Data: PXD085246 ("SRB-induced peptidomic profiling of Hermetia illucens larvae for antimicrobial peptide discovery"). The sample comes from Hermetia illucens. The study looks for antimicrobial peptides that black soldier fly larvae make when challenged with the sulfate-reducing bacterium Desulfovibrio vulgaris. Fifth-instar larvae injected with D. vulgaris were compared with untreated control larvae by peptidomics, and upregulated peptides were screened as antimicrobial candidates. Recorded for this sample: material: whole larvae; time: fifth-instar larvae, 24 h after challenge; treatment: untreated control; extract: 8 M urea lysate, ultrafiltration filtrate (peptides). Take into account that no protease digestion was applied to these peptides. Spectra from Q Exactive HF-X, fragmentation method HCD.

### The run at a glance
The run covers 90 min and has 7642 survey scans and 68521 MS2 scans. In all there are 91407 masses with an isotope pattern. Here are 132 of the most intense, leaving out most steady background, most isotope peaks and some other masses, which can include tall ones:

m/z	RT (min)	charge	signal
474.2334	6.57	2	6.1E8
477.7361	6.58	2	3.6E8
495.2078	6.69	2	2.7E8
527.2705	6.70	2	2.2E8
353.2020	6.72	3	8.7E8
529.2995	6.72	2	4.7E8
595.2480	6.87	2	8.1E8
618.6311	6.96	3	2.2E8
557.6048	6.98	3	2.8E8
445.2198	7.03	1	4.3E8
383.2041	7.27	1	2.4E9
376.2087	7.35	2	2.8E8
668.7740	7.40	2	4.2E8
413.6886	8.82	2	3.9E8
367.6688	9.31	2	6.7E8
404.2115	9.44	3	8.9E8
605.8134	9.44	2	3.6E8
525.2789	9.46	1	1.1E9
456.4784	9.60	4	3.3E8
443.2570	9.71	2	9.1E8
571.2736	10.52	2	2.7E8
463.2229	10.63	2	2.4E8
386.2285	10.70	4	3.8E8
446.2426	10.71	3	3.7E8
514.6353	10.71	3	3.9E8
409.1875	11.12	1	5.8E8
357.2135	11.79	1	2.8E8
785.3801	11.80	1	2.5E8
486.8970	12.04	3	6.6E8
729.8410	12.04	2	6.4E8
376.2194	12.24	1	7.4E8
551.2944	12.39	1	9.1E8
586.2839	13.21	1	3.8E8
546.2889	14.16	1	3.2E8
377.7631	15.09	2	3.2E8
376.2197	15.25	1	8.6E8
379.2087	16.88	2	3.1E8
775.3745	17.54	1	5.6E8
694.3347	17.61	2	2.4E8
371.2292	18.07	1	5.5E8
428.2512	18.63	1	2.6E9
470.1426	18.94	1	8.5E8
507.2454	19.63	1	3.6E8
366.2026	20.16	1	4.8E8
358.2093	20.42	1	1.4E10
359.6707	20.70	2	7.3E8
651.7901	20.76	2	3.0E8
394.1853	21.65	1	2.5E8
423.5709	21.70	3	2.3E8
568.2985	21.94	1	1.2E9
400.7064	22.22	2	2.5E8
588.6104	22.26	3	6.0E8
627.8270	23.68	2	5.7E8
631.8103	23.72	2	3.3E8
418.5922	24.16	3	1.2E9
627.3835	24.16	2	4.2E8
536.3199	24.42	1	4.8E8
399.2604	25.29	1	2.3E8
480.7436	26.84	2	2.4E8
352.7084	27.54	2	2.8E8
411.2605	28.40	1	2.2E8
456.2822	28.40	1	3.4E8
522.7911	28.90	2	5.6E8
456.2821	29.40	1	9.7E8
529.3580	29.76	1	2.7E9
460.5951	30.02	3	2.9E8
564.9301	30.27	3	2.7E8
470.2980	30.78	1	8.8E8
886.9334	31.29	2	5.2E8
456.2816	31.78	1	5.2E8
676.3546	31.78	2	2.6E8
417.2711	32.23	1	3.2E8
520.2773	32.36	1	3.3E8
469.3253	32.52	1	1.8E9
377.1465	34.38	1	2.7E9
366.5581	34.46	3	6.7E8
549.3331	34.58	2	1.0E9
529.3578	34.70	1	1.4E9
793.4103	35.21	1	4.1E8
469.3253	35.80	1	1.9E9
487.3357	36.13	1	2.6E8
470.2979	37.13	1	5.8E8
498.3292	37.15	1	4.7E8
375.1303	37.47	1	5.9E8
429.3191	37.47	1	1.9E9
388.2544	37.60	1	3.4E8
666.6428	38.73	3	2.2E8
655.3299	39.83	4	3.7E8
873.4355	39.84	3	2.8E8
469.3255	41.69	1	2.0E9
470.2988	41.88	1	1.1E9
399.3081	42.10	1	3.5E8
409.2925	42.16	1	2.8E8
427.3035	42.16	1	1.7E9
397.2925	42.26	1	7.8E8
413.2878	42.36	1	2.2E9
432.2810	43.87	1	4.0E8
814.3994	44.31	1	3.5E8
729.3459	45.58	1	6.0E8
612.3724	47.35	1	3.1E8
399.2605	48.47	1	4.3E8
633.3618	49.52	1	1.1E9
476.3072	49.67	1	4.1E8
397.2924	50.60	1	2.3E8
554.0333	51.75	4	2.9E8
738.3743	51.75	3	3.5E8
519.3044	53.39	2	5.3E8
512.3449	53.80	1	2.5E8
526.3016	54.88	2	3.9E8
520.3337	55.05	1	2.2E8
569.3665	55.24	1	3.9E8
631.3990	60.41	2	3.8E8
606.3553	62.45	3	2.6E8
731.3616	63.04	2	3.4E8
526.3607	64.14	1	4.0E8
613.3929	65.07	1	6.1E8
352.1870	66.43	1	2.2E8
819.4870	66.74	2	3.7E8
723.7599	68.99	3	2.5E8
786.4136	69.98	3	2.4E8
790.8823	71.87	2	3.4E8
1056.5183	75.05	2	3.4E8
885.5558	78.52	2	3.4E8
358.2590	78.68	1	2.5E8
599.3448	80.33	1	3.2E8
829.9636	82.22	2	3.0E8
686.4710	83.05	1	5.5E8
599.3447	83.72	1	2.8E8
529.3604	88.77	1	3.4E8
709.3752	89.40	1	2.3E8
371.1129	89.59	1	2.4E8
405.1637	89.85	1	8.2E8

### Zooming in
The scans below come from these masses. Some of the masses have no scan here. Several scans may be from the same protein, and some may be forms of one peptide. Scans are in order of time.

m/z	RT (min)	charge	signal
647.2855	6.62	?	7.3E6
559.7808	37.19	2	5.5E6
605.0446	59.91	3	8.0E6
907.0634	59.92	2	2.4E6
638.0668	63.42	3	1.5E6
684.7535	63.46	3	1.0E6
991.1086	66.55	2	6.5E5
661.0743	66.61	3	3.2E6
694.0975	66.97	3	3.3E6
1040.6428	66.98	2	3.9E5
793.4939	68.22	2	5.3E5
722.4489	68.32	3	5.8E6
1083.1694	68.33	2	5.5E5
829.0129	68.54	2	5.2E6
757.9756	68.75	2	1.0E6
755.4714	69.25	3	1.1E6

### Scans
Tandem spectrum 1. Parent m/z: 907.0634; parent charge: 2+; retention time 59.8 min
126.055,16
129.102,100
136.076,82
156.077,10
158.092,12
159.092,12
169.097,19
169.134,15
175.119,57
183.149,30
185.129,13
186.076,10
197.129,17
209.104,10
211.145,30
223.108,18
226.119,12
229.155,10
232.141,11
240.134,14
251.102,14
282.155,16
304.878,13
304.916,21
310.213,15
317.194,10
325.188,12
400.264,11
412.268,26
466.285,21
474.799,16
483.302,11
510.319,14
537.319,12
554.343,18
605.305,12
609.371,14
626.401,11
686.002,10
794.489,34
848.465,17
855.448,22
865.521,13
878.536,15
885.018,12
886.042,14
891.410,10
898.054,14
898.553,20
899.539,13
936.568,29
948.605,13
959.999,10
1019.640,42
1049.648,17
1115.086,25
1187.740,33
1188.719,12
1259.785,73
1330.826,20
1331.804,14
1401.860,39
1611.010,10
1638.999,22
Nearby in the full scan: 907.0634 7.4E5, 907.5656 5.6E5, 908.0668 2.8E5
Fragment matches: 158.092 [y(1)-NH3+], 169.097 [internal AP], 175.119 [y(1)+], 183.149 [internal PL-CO], 185.129 [b(2)+], 211.145 [internal PL], 240.134 [internal AAP], 310.213 [internal PIV], 317.194 [y(3)+], 412.268 [b(4)+], 466.285 [b(5)-NH3+], 474.799 [b(10)++], 483.302 [b(5)+], 510.319 [b(11)++], 537.319 [b(6)-NH3+], 554.343 [b(6)+], 609.371 [y(6)-NH3+], 626.401 [y(6)+], 794.489 [y(8)+], 865.521 [y(9)+], 898.054 [prec-H2O++], 898.553 [prec-NH3++], 936.568 [y(10)+], 948.605 [b(10)+], 1019.640 [b(11)+], 1049.648 [y(11)+], 1187.740 [b(13)+], 1259.785 [y(13)+], 1330.826 [y(14)+], 1401.860 [y(15)+], 1611.010 [a(18)+], 1638.999 [b(18)+]
Interpretation: LAARAAPLLAAPAPIVAAR (99%)

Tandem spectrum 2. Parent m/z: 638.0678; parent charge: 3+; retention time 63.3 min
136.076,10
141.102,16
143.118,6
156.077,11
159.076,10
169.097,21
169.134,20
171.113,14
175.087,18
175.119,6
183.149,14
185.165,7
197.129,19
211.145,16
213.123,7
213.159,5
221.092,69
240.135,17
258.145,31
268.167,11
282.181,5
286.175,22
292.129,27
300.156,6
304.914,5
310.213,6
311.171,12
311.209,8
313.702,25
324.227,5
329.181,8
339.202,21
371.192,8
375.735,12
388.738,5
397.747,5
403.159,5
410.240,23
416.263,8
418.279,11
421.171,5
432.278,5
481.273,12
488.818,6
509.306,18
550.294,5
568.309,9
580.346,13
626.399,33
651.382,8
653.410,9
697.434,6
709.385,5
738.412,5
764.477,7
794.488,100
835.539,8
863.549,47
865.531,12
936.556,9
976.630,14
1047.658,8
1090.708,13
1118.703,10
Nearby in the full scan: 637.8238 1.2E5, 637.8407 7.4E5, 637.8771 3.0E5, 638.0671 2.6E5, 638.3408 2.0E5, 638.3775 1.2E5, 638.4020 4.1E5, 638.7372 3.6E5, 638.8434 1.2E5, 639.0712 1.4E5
Relative to scan 1, the neutral mass is about 99.07 Da heavier. Shared peaks include that scan's y(1)+, y(6)+, y(8)+, y(9)+ and y(10)+. Shifted by that mass: scan 1's b(6)+ to 653.410 (b(7)+ here), b(10)+ to 1047.658 (b(11)+ here), b(11)+ to 1118.703 (b(12)+ here), y(3)+ to 416.263 (y(4)+ here).
Fragment matches: 175.119 [y(1)+], 185.165 [a(2)+], 213.159 [b(2)+], 240.135 [internal AAP], 282.181 [internal APL], 310.213 [internal PIV], 311.171 [internal AAPA], 313.702 [y(6)++], 324.227 [internal PLL], 375.735 [b(8)++], 397.747 [y(8)++], 416.263 [y(4)+], 432.278 [b(9)++], 488.818 [b(10)++], 626.399 [y(6)+], 653.410 [b(7)+], 697.434 [y(7)+], 794.488 [y(8)+], 863.549 [b(9)+], 865.531 [y(9)+], 936.556 [y(10)+], 976.630 [b(10)+], 1047.658 [b(11)+], 1090.708 [a(12)+], 1118.703 [b(12)+]
Interpretation: VLAARAAPLLAAPAPIVAAR (99%)

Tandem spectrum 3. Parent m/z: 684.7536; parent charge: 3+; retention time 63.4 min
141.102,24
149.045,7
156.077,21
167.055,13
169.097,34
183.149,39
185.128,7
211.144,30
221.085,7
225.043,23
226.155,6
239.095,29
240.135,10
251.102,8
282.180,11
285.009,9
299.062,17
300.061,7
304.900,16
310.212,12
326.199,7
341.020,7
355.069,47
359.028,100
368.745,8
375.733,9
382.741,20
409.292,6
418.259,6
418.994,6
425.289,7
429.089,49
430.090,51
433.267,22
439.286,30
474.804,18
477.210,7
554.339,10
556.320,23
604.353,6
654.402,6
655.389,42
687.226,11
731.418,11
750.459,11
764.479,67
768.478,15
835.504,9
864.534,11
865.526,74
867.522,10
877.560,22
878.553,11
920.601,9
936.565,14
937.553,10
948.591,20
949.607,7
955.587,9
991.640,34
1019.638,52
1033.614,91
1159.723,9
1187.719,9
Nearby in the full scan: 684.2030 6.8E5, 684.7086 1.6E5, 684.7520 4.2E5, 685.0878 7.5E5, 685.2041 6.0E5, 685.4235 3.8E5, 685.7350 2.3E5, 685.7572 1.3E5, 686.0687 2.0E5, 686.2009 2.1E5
Relative to scan 1, the neutral mass is about 239.13 Da heavier. Recurring here: that scan's b(2)+, b(6)+, b(10)+, b(10)++, b(11)+ and b(13)+. Moved by the same mass: that scan's y(3)+ to 556.320 (y(6)+ here), y(6)+ to 865.526 (y(9)+ here), y(8)+ to 1033.614 (y(11)+ here).
Fragment matches: 169.097 [y(2)-H2O+], 183.149 [internal PL-CO], 185.128 [b(2)+], 211.144 [internal PL], 240.135 [y(3)-H2O+], 282.180 [internal APL], 310.212 [internal PIV], 326.199 [b(7)++], 382.741 [b(8)++], 433.267 [y(9)++], 439.286 [b(9)++], 474.804 [b(10)++], 554.339 [b(6)+], 556.320 [y(6)+], 655.389 [y(7)+], 764.479 [b(8)+], 768.478 [y(8)+], 865.526 [y(9)+], 877.560 [b(9)+], 920.601 [a(10)+], 936.565 [y(10)+], 948.591 [b(10)+], 991.640 [a(11)+], 1019.638 [b(11)+], 1033.614 [y(11)+], 1159.723 [a(13)+], 1187.719 [b(13)+]
Interpretation: LAARAAPLLAAPAPIVAARAAP (99%)

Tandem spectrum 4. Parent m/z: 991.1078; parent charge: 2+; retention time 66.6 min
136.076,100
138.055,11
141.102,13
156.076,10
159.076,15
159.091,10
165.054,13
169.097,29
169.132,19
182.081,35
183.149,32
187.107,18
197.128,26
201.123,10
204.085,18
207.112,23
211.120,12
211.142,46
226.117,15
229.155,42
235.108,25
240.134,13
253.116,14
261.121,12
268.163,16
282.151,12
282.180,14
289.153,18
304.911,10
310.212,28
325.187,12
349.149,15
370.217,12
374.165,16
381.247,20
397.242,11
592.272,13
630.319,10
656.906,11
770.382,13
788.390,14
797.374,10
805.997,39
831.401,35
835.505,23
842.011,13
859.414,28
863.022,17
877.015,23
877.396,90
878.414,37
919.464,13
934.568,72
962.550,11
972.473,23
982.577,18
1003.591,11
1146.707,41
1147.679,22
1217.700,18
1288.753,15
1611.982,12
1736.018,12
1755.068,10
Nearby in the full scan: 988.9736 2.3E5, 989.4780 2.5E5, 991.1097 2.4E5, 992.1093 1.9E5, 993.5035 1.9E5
Fragment matches: 211.120 [b(2)-NH3+], 211.142 [y(2)-H2O+], 229.155 [y(2)+], 282.151 [b(3)-NH3+], 282.180 [y(3)-H2O+], 370.217 [b(4)+], 656.906 [b(14)++], 805.997 [b(17)++], 835.505 [b(9)+], 842.011 [y(18)++], 877.015 [b(19)++], 982.577 [prec-NH3++], 1003.591 [b(11)+], 1146.707 [y(12)+], 1288.753 [y(14)+], 1611.982 [y(17)+], 1736.018 [b(19)-NH3+]
Interpretation: ARAAPLLAAPAPIVAARAAPL (90%)

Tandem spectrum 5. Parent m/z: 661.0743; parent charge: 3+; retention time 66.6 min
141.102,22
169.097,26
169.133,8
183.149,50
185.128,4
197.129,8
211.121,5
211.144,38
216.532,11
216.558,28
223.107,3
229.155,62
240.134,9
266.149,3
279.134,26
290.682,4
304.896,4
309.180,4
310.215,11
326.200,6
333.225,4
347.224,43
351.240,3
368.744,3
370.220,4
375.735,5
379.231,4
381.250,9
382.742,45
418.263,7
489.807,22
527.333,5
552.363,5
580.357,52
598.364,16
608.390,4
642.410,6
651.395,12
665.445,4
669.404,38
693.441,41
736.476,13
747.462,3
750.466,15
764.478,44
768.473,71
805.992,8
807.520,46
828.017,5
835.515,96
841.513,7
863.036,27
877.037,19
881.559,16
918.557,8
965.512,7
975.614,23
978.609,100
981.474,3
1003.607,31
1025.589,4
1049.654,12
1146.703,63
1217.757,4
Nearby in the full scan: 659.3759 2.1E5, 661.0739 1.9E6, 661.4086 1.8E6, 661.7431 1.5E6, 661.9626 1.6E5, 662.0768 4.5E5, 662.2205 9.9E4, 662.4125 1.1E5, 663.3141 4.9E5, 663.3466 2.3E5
Same neutral mass as scan 4, in a different charge state and at about the same time. Shared peaks include that scan's b(4)+, b(9)+, b(11)+, b(17)++, y(2)+ and y(12)+.
Fragment matches: 141.102 [internal AP-CO], 169.097 [internal AP], 185.128 [internal LA], 211.121 [b(2)-NH3+], 211.144 [y(2)-H2O+], 229.155 [y(2)+], 240.134 [internal AAP], 266.149 [internal PAP], 290.682 [b(6)++], 310.215 [internal PIV], 347.224 [b(7)++], 370.220 [b(4)+], 381.250 [internal APIV], 382.742 [b(8)++], 418.263 [b(9)++], 489.807 [y(10)++], 527.333 [y(5)+], 552.363 [a(6)+], 580.357 [b(6)+], 598.364 [y(6)+], 608.390 [internal PIVAAR], 665.445 [a(7)+], 669.404 [y(7)+], 693.441 [b(7)+], 764.478 [b(8)+], 768.473 [y(8)+], 805.992 [b(17)++], 807.520 [a(9)+], 835.515 [b(9)+], 841.513 [b(18)++], 877.037 [b(19)++], 881.559 [y(9)+], 975.614 [a(11)+], 978.609 [y(10)+], 1003.607 [b(11)+], 1049.654 [y(11)+], 1146.703 [y(12)+]
Interpretation: ARAAPLLAAPAPIVAARAAPL (99%)

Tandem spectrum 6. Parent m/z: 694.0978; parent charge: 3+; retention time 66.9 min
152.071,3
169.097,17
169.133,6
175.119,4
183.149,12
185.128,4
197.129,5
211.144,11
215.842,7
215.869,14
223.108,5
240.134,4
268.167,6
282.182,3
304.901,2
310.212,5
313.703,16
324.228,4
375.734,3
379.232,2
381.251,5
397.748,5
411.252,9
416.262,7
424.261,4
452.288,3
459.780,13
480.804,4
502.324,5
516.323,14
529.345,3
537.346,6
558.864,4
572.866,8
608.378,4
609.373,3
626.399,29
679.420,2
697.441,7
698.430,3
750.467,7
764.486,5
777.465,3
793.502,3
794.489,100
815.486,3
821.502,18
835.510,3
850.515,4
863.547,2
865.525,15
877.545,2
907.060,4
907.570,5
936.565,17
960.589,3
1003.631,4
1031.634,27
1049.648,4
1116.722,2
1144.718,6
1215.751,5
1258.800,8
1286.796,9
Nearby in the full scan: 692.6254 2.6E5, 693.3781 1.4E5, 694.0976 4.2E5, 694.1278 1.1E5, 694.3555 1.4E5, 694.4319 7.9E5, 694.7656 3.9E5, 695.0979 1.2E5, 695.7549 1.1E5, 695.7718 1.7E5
Relative to scan 2, this peptide measures about 168.09 Da heavier. Shared peaks include that scan's y(4)+, y(6)+, y(6)++, y(7)+, y(8)+, y(8)++, y(9)+ and y(10)+. Moved by the same mass, divided by the ion's charge: scan 2's b(2)+ to 381.251 (b(4)+ here), b(7)+ to 821.502 (b(9)+ here), b(8)++ to 459.780 (b(10)++ here), b(9)+ to 1031.634 (b(11)+ here), b(9)++ to 516.323 (b(11)++ here).
Fragment matches: 169.097 [b(2)+], 169.133 [internal PV-CO], 175.119 [y(1)+], 183.149 [internal PL-CO], 185.128 [internal LA], 197.129 [internal PV], 211.144 [internal PL], 240.134 [internal AAP], 268.167 [b(3)+], 282.182 [internal APL], 310.212 [internal PVL], 313.703 [y(6)++], 324.228 [internal PLL], 375.734 [b(8)++], 379.232 [internal PAPI], 381.251 [b(4)+], 397.748 [y(8)++], 411.252 [b(9)++], 416.262 [y(4)+], 452.288 [b(5)+], 459.780 [b(10)++], 516.323 [b(11)++], 529.345 [y(5)+], 572.866 [b(12)++], 608.378 [b(13)++], 609.373 [y(6)-NH3+], 626.399 [y(6)+], 679.420 [b(7)+], 697.441 [y(7)+], 750.467 [b(8)+], 777.465 [y(8)-NH3+], 793.502 [a(9)+], 794.489 [y(8)+], 821.502 [b(9)+], 850.515 [y(18)++], 865.525 [y(9)+], 907.060 [y(19)++], 936.565 [y(10)+], 1031.634 [b(11)+], 1049.648 [y(11)+], 1116.722 [a(12)+], 1144.718 [b(12)+], 1215.751 [b(13)+], 1258.800 [a(14)+], 1286.796 [b(14)+]
Interpretation: APVLAARAAPLLAAPAPIVAAR (99%)

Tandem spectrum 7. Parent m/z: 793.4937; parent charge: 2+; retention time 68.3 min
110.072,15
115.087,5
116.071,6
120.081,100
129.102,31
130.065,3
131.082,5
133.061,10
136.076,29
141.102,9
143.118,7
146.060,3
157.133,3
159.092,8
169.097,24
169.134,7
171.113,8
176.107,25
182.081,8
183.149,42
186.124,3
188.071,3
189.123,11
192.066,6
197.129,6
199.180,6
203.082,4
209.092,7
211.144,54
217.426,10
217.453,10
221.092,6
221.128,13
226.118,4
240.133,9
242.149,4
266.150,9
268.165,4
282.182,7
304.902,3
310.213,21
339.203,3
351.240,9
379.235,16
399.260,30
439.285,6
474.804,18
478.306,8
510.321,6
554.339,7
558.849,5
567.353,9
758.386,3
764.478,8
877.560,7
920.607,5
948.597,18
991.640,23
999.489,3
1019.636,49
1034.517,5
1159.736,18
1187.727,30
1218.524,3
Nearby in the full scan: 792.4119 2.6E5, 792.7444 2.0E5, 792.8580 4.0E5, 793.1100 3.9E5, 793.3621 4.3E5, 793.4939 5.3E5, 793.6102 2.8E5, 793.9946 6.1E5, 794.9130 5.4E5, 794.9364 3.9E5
Compared with scan 1, the neutral mass is about 227.14 Da lighter. The peaks in common include scan 1's b(6)+, b(10)+, b(10)++, b(11)+, b(11)++ and b(13)+. Moved by the same mass: scan 1's y(6)+ to 399.260 (y(4)+ here), y(8)+ to 567.353 (y(6)+ here).
Fragment matches: 157.133 [a(2)+], 171.113 [y(2)-H2O+], 189.123 [y(2)+], 240.133 [internal AAP], 266.150 [internal PAP], 282.182 [internal APL], 310.213 [internal PIV], 379.235 [internal PAPI], 399.260 [y(4)+], 439.285 [b(9)++], 474.804 [b(10)++], 478.306 [internal PAPIV], 510.321 [b(11)++], 554.339 [b(6)+], 558.849 [b(12)++], 567.353 [y(6)+], 764.478 [b(8)+], 877.560 [b(9)+], 920.607 [a(10)+], 948.597 [b(10)+], 991.640 [a(11)+], 1019.636 [b(11)+], 1159.736 [a(13)+], 1187.727 [b(13)+]
Interpretation: LAARAAPLLAAPAPIVA (99%)

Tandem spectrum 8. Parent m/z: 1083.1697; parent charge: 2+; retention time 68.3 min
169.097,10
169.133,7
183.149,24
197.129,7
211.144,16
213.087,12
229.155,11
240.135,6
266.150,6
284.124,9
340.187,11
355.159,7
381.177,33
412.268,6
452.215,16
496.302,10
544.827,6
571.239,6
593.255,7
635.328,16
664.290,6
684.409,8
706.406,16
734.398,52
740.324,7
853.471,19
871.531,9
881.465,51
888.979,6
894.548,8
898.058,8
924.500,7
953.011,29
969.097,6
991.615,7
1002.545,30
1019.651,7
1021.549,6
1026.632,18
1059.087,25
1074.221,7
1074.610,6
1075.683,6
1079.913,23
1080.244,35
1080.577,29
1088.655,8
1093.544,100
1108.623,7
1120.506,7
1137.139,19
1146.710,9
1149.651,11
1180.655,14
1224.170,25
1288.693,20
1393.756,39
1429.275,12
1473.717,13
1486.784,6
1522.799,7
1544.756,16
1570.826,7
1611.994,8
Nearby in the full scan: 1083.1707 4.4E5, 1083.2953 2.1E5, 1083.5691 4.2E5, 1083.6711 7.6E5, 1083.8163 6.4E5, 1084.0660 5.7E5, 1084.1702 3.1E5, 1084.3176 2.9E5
Against scan 5, this peptide measures about 184.12 Da heavier. The peaks in common include scan 5's y(2)+ and y(12)+. Shifted by that mass, divided by the ion's charge: scan 5's b(9)+ to 1019.651 (b(11)+ here), b(17)++ to 898.058 (b(19)++ here), b(19)++ to 969.097 (b(21)++ here).
Fragment matches: 211.144 [y(2)-H2O+], 229.155 [y(2)+], 412.268 [b(4)+], 898.058 [b(19)++], 969.097 [b(21)++], 1019.651 [b(11)+], 1026.632 [y(22)++], 1146.710 [y(12)+], 1611.994 [y(17)+]
Interpretation: LAARAAPLLAAPAPIVAARAAPL (90%)

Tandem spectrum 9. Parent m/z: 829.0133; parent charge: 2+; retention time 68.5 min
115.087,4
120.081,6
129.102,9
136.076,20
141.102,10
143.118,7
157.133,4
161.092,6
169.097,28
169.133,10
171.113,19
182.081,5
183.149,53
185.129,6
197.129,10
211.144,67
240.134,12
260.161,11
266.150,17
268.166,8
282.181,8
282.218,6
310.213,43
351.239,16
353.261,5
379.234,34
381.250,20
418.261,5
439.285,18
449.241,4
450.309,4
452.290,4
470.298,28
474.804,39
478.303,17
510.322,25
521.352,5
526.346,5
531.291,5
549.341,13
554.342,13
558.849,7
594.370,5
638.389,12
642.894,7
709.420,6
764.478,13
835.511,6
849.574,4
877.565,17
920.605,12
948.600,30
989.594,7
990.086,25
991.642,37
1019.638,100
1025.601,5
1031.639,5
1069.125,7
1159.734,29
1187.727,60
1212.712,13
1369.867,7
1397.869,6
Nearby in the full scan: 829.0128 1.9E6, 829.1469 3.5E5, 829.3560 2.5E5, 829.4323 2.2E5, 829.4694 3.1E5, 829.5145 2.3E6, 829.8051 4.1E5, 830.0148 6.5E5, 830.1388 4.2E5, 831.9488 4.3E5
Relative to scan 7, this peptide measures about 71.04 Da heavier. The peaks in common include that scan's b(9)+, b(9)++, b(10)+, b(10)++, b(11)+, b(11)++, b(12)++ and b(13)+. Moved by the same mass: that scan's y(2)+ to 260.161 (y(3)+ here), y(4)+ to 470.298 (y(5)+ here), y(6)+ to 638.389 (y(7)+ here).
Fragment matches: 157.133 [a(2)+], 161.092 [y(2)+], 185.129 [b(2)+], 240.134 [internal AAP], 260.161 [y(3)+], 266.150 [internal PAP], 282.181 [internal APL], 310.213 [internal PIV], 379.234 [internal PAPI], 381.250 [internal APIV], 439.285 [b(9)++], 470.298 [y(5)+], 474.804 [b(10)++], 478.303 [internal PAPIV], 510.322 [b(11)++], 526.346 [a(6)+], 549.341 [internal PAPIVA], 554.342 [b(6)+], 558.849 [b(12)++], 594.370 [b(13)++], 638.389 [y(7)+], 642.894 [b(14)++], 709.420 [y(8)+], 764.478 [b(8)+], 877.565 [b(9)+], 920.605 [a(10)+], 948.600 [b(10)+], 991.642 [a(11)+], 1019.638 [b(11)+], 1159.734 [a(13)+], 1187.727 [b(13)+], 1369.867 [a(15)+], 1397.869 [b(15)+]
Interpretation: LAARAAPLLAAPAPIVAA (99%)

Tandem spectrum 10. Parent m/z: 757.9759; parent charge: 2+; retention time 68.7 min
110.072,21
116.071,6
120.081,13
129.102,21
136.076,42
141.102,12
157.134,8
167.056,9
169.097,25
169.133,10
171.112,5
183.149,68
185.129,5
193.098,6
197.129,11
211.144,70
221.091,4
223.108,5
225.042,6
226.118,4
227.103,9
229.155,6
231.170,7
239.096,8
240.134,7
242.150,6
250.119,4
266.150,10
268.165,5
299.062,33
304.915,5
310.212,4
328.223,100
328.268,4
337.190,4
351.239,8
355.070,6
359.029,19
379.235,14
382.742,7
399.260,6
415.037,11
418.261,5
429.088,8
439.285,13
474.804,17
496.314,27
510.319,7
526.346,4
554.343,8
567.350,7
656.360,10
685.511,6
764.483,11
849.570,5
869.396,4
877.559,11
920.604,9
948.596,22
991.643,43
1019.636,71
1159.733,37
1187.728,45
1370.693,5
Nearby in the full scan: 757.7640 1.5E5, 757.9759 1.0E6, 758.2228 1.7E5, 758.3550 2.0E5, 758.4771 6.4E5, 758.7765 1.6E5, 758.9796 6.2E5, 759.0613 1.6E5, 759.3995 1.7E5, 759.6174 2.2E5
Compared with scan 7, this peptide measures about 71.04 Da lighter. The peaks in common include scan 7's b(8)+, b(9)+, b(9)++, b(10)+, b(10)++, b(11)+, b(11)++ and b(13)+. Shifted by that mass: that scan's y(4)+ to 328.223 (y(3)+ here), y(6)+ to 496.314 (y(5)+ here).
Fragment matches: 157.134 [a(2)+], 185.129 [b(2)+], 231.170 [y(2)+], 240.134 [internal AAP], 266.150 [internal PAP], 310.212 [y(3)-H2O+], 328.223 [y(3)+], 337.190 [internal APAP], 379.235 [internal PAPI], 382.742 [b(8)++], 399.260 [y(4)+], 439.285 [b(9)++], 474.804 [b(10)++], 496.314 [y(5)+], 510.319 [b(11)++], 526.346 [a(6)+], 554.343 [b(6)+], 567.350 [y(6)+], 764.483 [b(8)+], 849.570 [a(9)+], 877.559 [b(9)+], 920.604 [a(10)+], 948.596 [b(10)+], 991.643 [a(11)+], 1019.636 [b(11)+], 1159.733 [a(13)+], 1187.728 [b(13)+]
Interpretation: LAARAAPLLAAPAPIV (99%)

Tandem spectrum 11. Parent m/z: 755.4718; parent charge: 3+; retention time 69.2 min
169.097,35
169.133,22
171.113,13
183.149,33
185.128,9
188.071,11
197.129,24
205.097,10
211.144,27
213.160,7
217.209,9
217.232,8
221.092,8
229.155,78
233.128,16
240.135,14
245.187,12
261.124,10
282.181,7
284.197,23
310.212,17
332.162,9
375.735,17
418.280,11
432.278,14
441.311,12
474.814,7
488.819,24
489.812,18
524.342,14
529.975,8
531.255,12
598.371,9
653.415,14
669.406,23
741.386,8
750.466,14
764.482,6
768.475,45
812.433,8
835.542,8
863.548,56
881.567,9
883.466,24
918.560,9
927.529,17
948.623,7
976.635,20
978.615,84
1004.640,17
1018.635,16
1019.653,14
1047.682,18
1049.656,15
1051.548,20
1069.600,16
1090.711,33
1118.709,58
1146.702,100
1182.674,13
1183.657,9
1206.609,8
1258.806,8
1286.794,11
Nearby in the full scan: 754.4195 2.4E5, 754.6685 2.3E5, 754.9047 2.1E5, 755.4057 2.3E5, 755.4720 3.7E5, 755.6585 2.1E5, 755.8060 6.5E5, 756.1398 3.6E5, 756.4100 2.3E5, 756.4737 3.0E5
Relative to scan 8, the neutral mass is about 99.07 Da heavier. Recurring here: scan 8's y(2)+ and y(12)+. Moved by the same mass, divided by the ion's charge: that scan's b(11)+ to 1118.709 (b(12)+ here), b(21)++ to 1018.635 (b(22)++ here).
Fragment matches: 169.097 [internal AP], 171.113 [internal VA], 185.128 [internal LA], 211.144 [y(2)-H2O+], 213.160 [b(2)+], 229.155 [y(2)+], 240.135 [internal AAP], 282.181 [y(3)-H2O+], 284.197 [b(3)+], 310.212 [internal PIV], 375.735 [b(8)++], 432.278 [b(9)++], 488.819 [b(10)++], 489.812 [y(10)++], 524.342 [b(11)++], 598.371 [y(6)+], 653.415 [b(7)+], 669.406 [y(7)+], 750.466 [b(8)+], 768.475 [y(8)+], 863.548 [b(9)+], 881.567 [y(9)+], 976.635 [b(10)+], 978.615 [y(10)+], 1018.635 [b(22)++], 1047.682 [b(11)+], 1049.656 [y(11)+], 1090.711 [a(12)+], 1118.709 [b(12)+], 1146.702 [y(12)+], 1258.806 [a(14)+], 1286.794 [b(14)+]
Interpretation: VLAARAAPLLAAPAPIVAARAAPL (99%)

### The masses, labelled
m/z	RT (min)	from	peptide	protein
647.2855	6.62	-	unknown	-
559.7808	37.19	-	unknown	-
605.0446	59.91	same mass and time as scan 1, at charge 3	LAARAAPLLAAPAPIVAAR	Larval cuticle protein A2B (A0A7R8YT67)
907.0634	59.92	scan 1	LAARAAPLLAAPAPIVAAR	Larval cuticle protein A2B (A0A7R8YT67)
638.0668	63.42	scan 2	VLAARAAPLLAAPAPIVAAR	Larval cuticle protein A2B (A0A7R8YT67)
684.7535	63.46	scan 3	LAARAAPLLAAPAPIVAARAAP	Larval cuticle protein A2B (A0A7R8YT67)
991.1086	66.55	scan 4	ARAAPLLAAPAPIVAARAAPL	Larval cuticle protein A2B (A0A7R8YT67)
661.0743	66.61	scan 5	ARAAPLLAAPAPIVAARAAPL	Larval cuticle protein A2B (A0A7R8YT67)
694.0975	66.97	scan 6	APVLAARAAPLLAAPAPIVAAR	Larval cuticle protein A2B (A0A7R8YT67)
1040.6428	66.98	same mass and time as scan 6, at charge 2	APVLAARAAPLLAAPAPIVAAR	Larval cuticle protein A2B (A0A7R8YT67)
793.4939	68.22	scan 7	LAARAAPLLAAPAPIVA	Larval cuticle protein A2B (A0A7R8YT67)
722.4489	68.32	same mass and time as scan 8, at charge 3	LAARAAPLLAAPAPIVAARAAPL	Larval cuticle protein A2B (A0A7R8YT67)
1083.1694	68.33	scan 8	LAARAAPLLAAPAPIVAARAAPL	Larval cuticle protein A2B (A0A7R8YT67)
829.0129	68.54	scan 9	LAARAAPLLAAPAPIVAA	Larval cuticle protein A2B (A0A7R8YT67)
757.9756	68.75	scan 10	LAARAAPLLAAPAPIV	Larval cuticle protein A2B (A0A7R8YT67)
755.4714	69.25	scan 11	VLAARAAPLLAAPAPIVAARAAPL	Larval cuticle protein A2B (A0A7R8YT67)

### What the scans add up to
- Scans 1, 2, 3, 4, 5, 6, 7, 8, 9, 10 and 11: 10 peptides of Larval cuticle protein A2B (HERILL_LOCUS6310, A0A7R8YT67). These scans cover residues 66-91 of its 225 residues.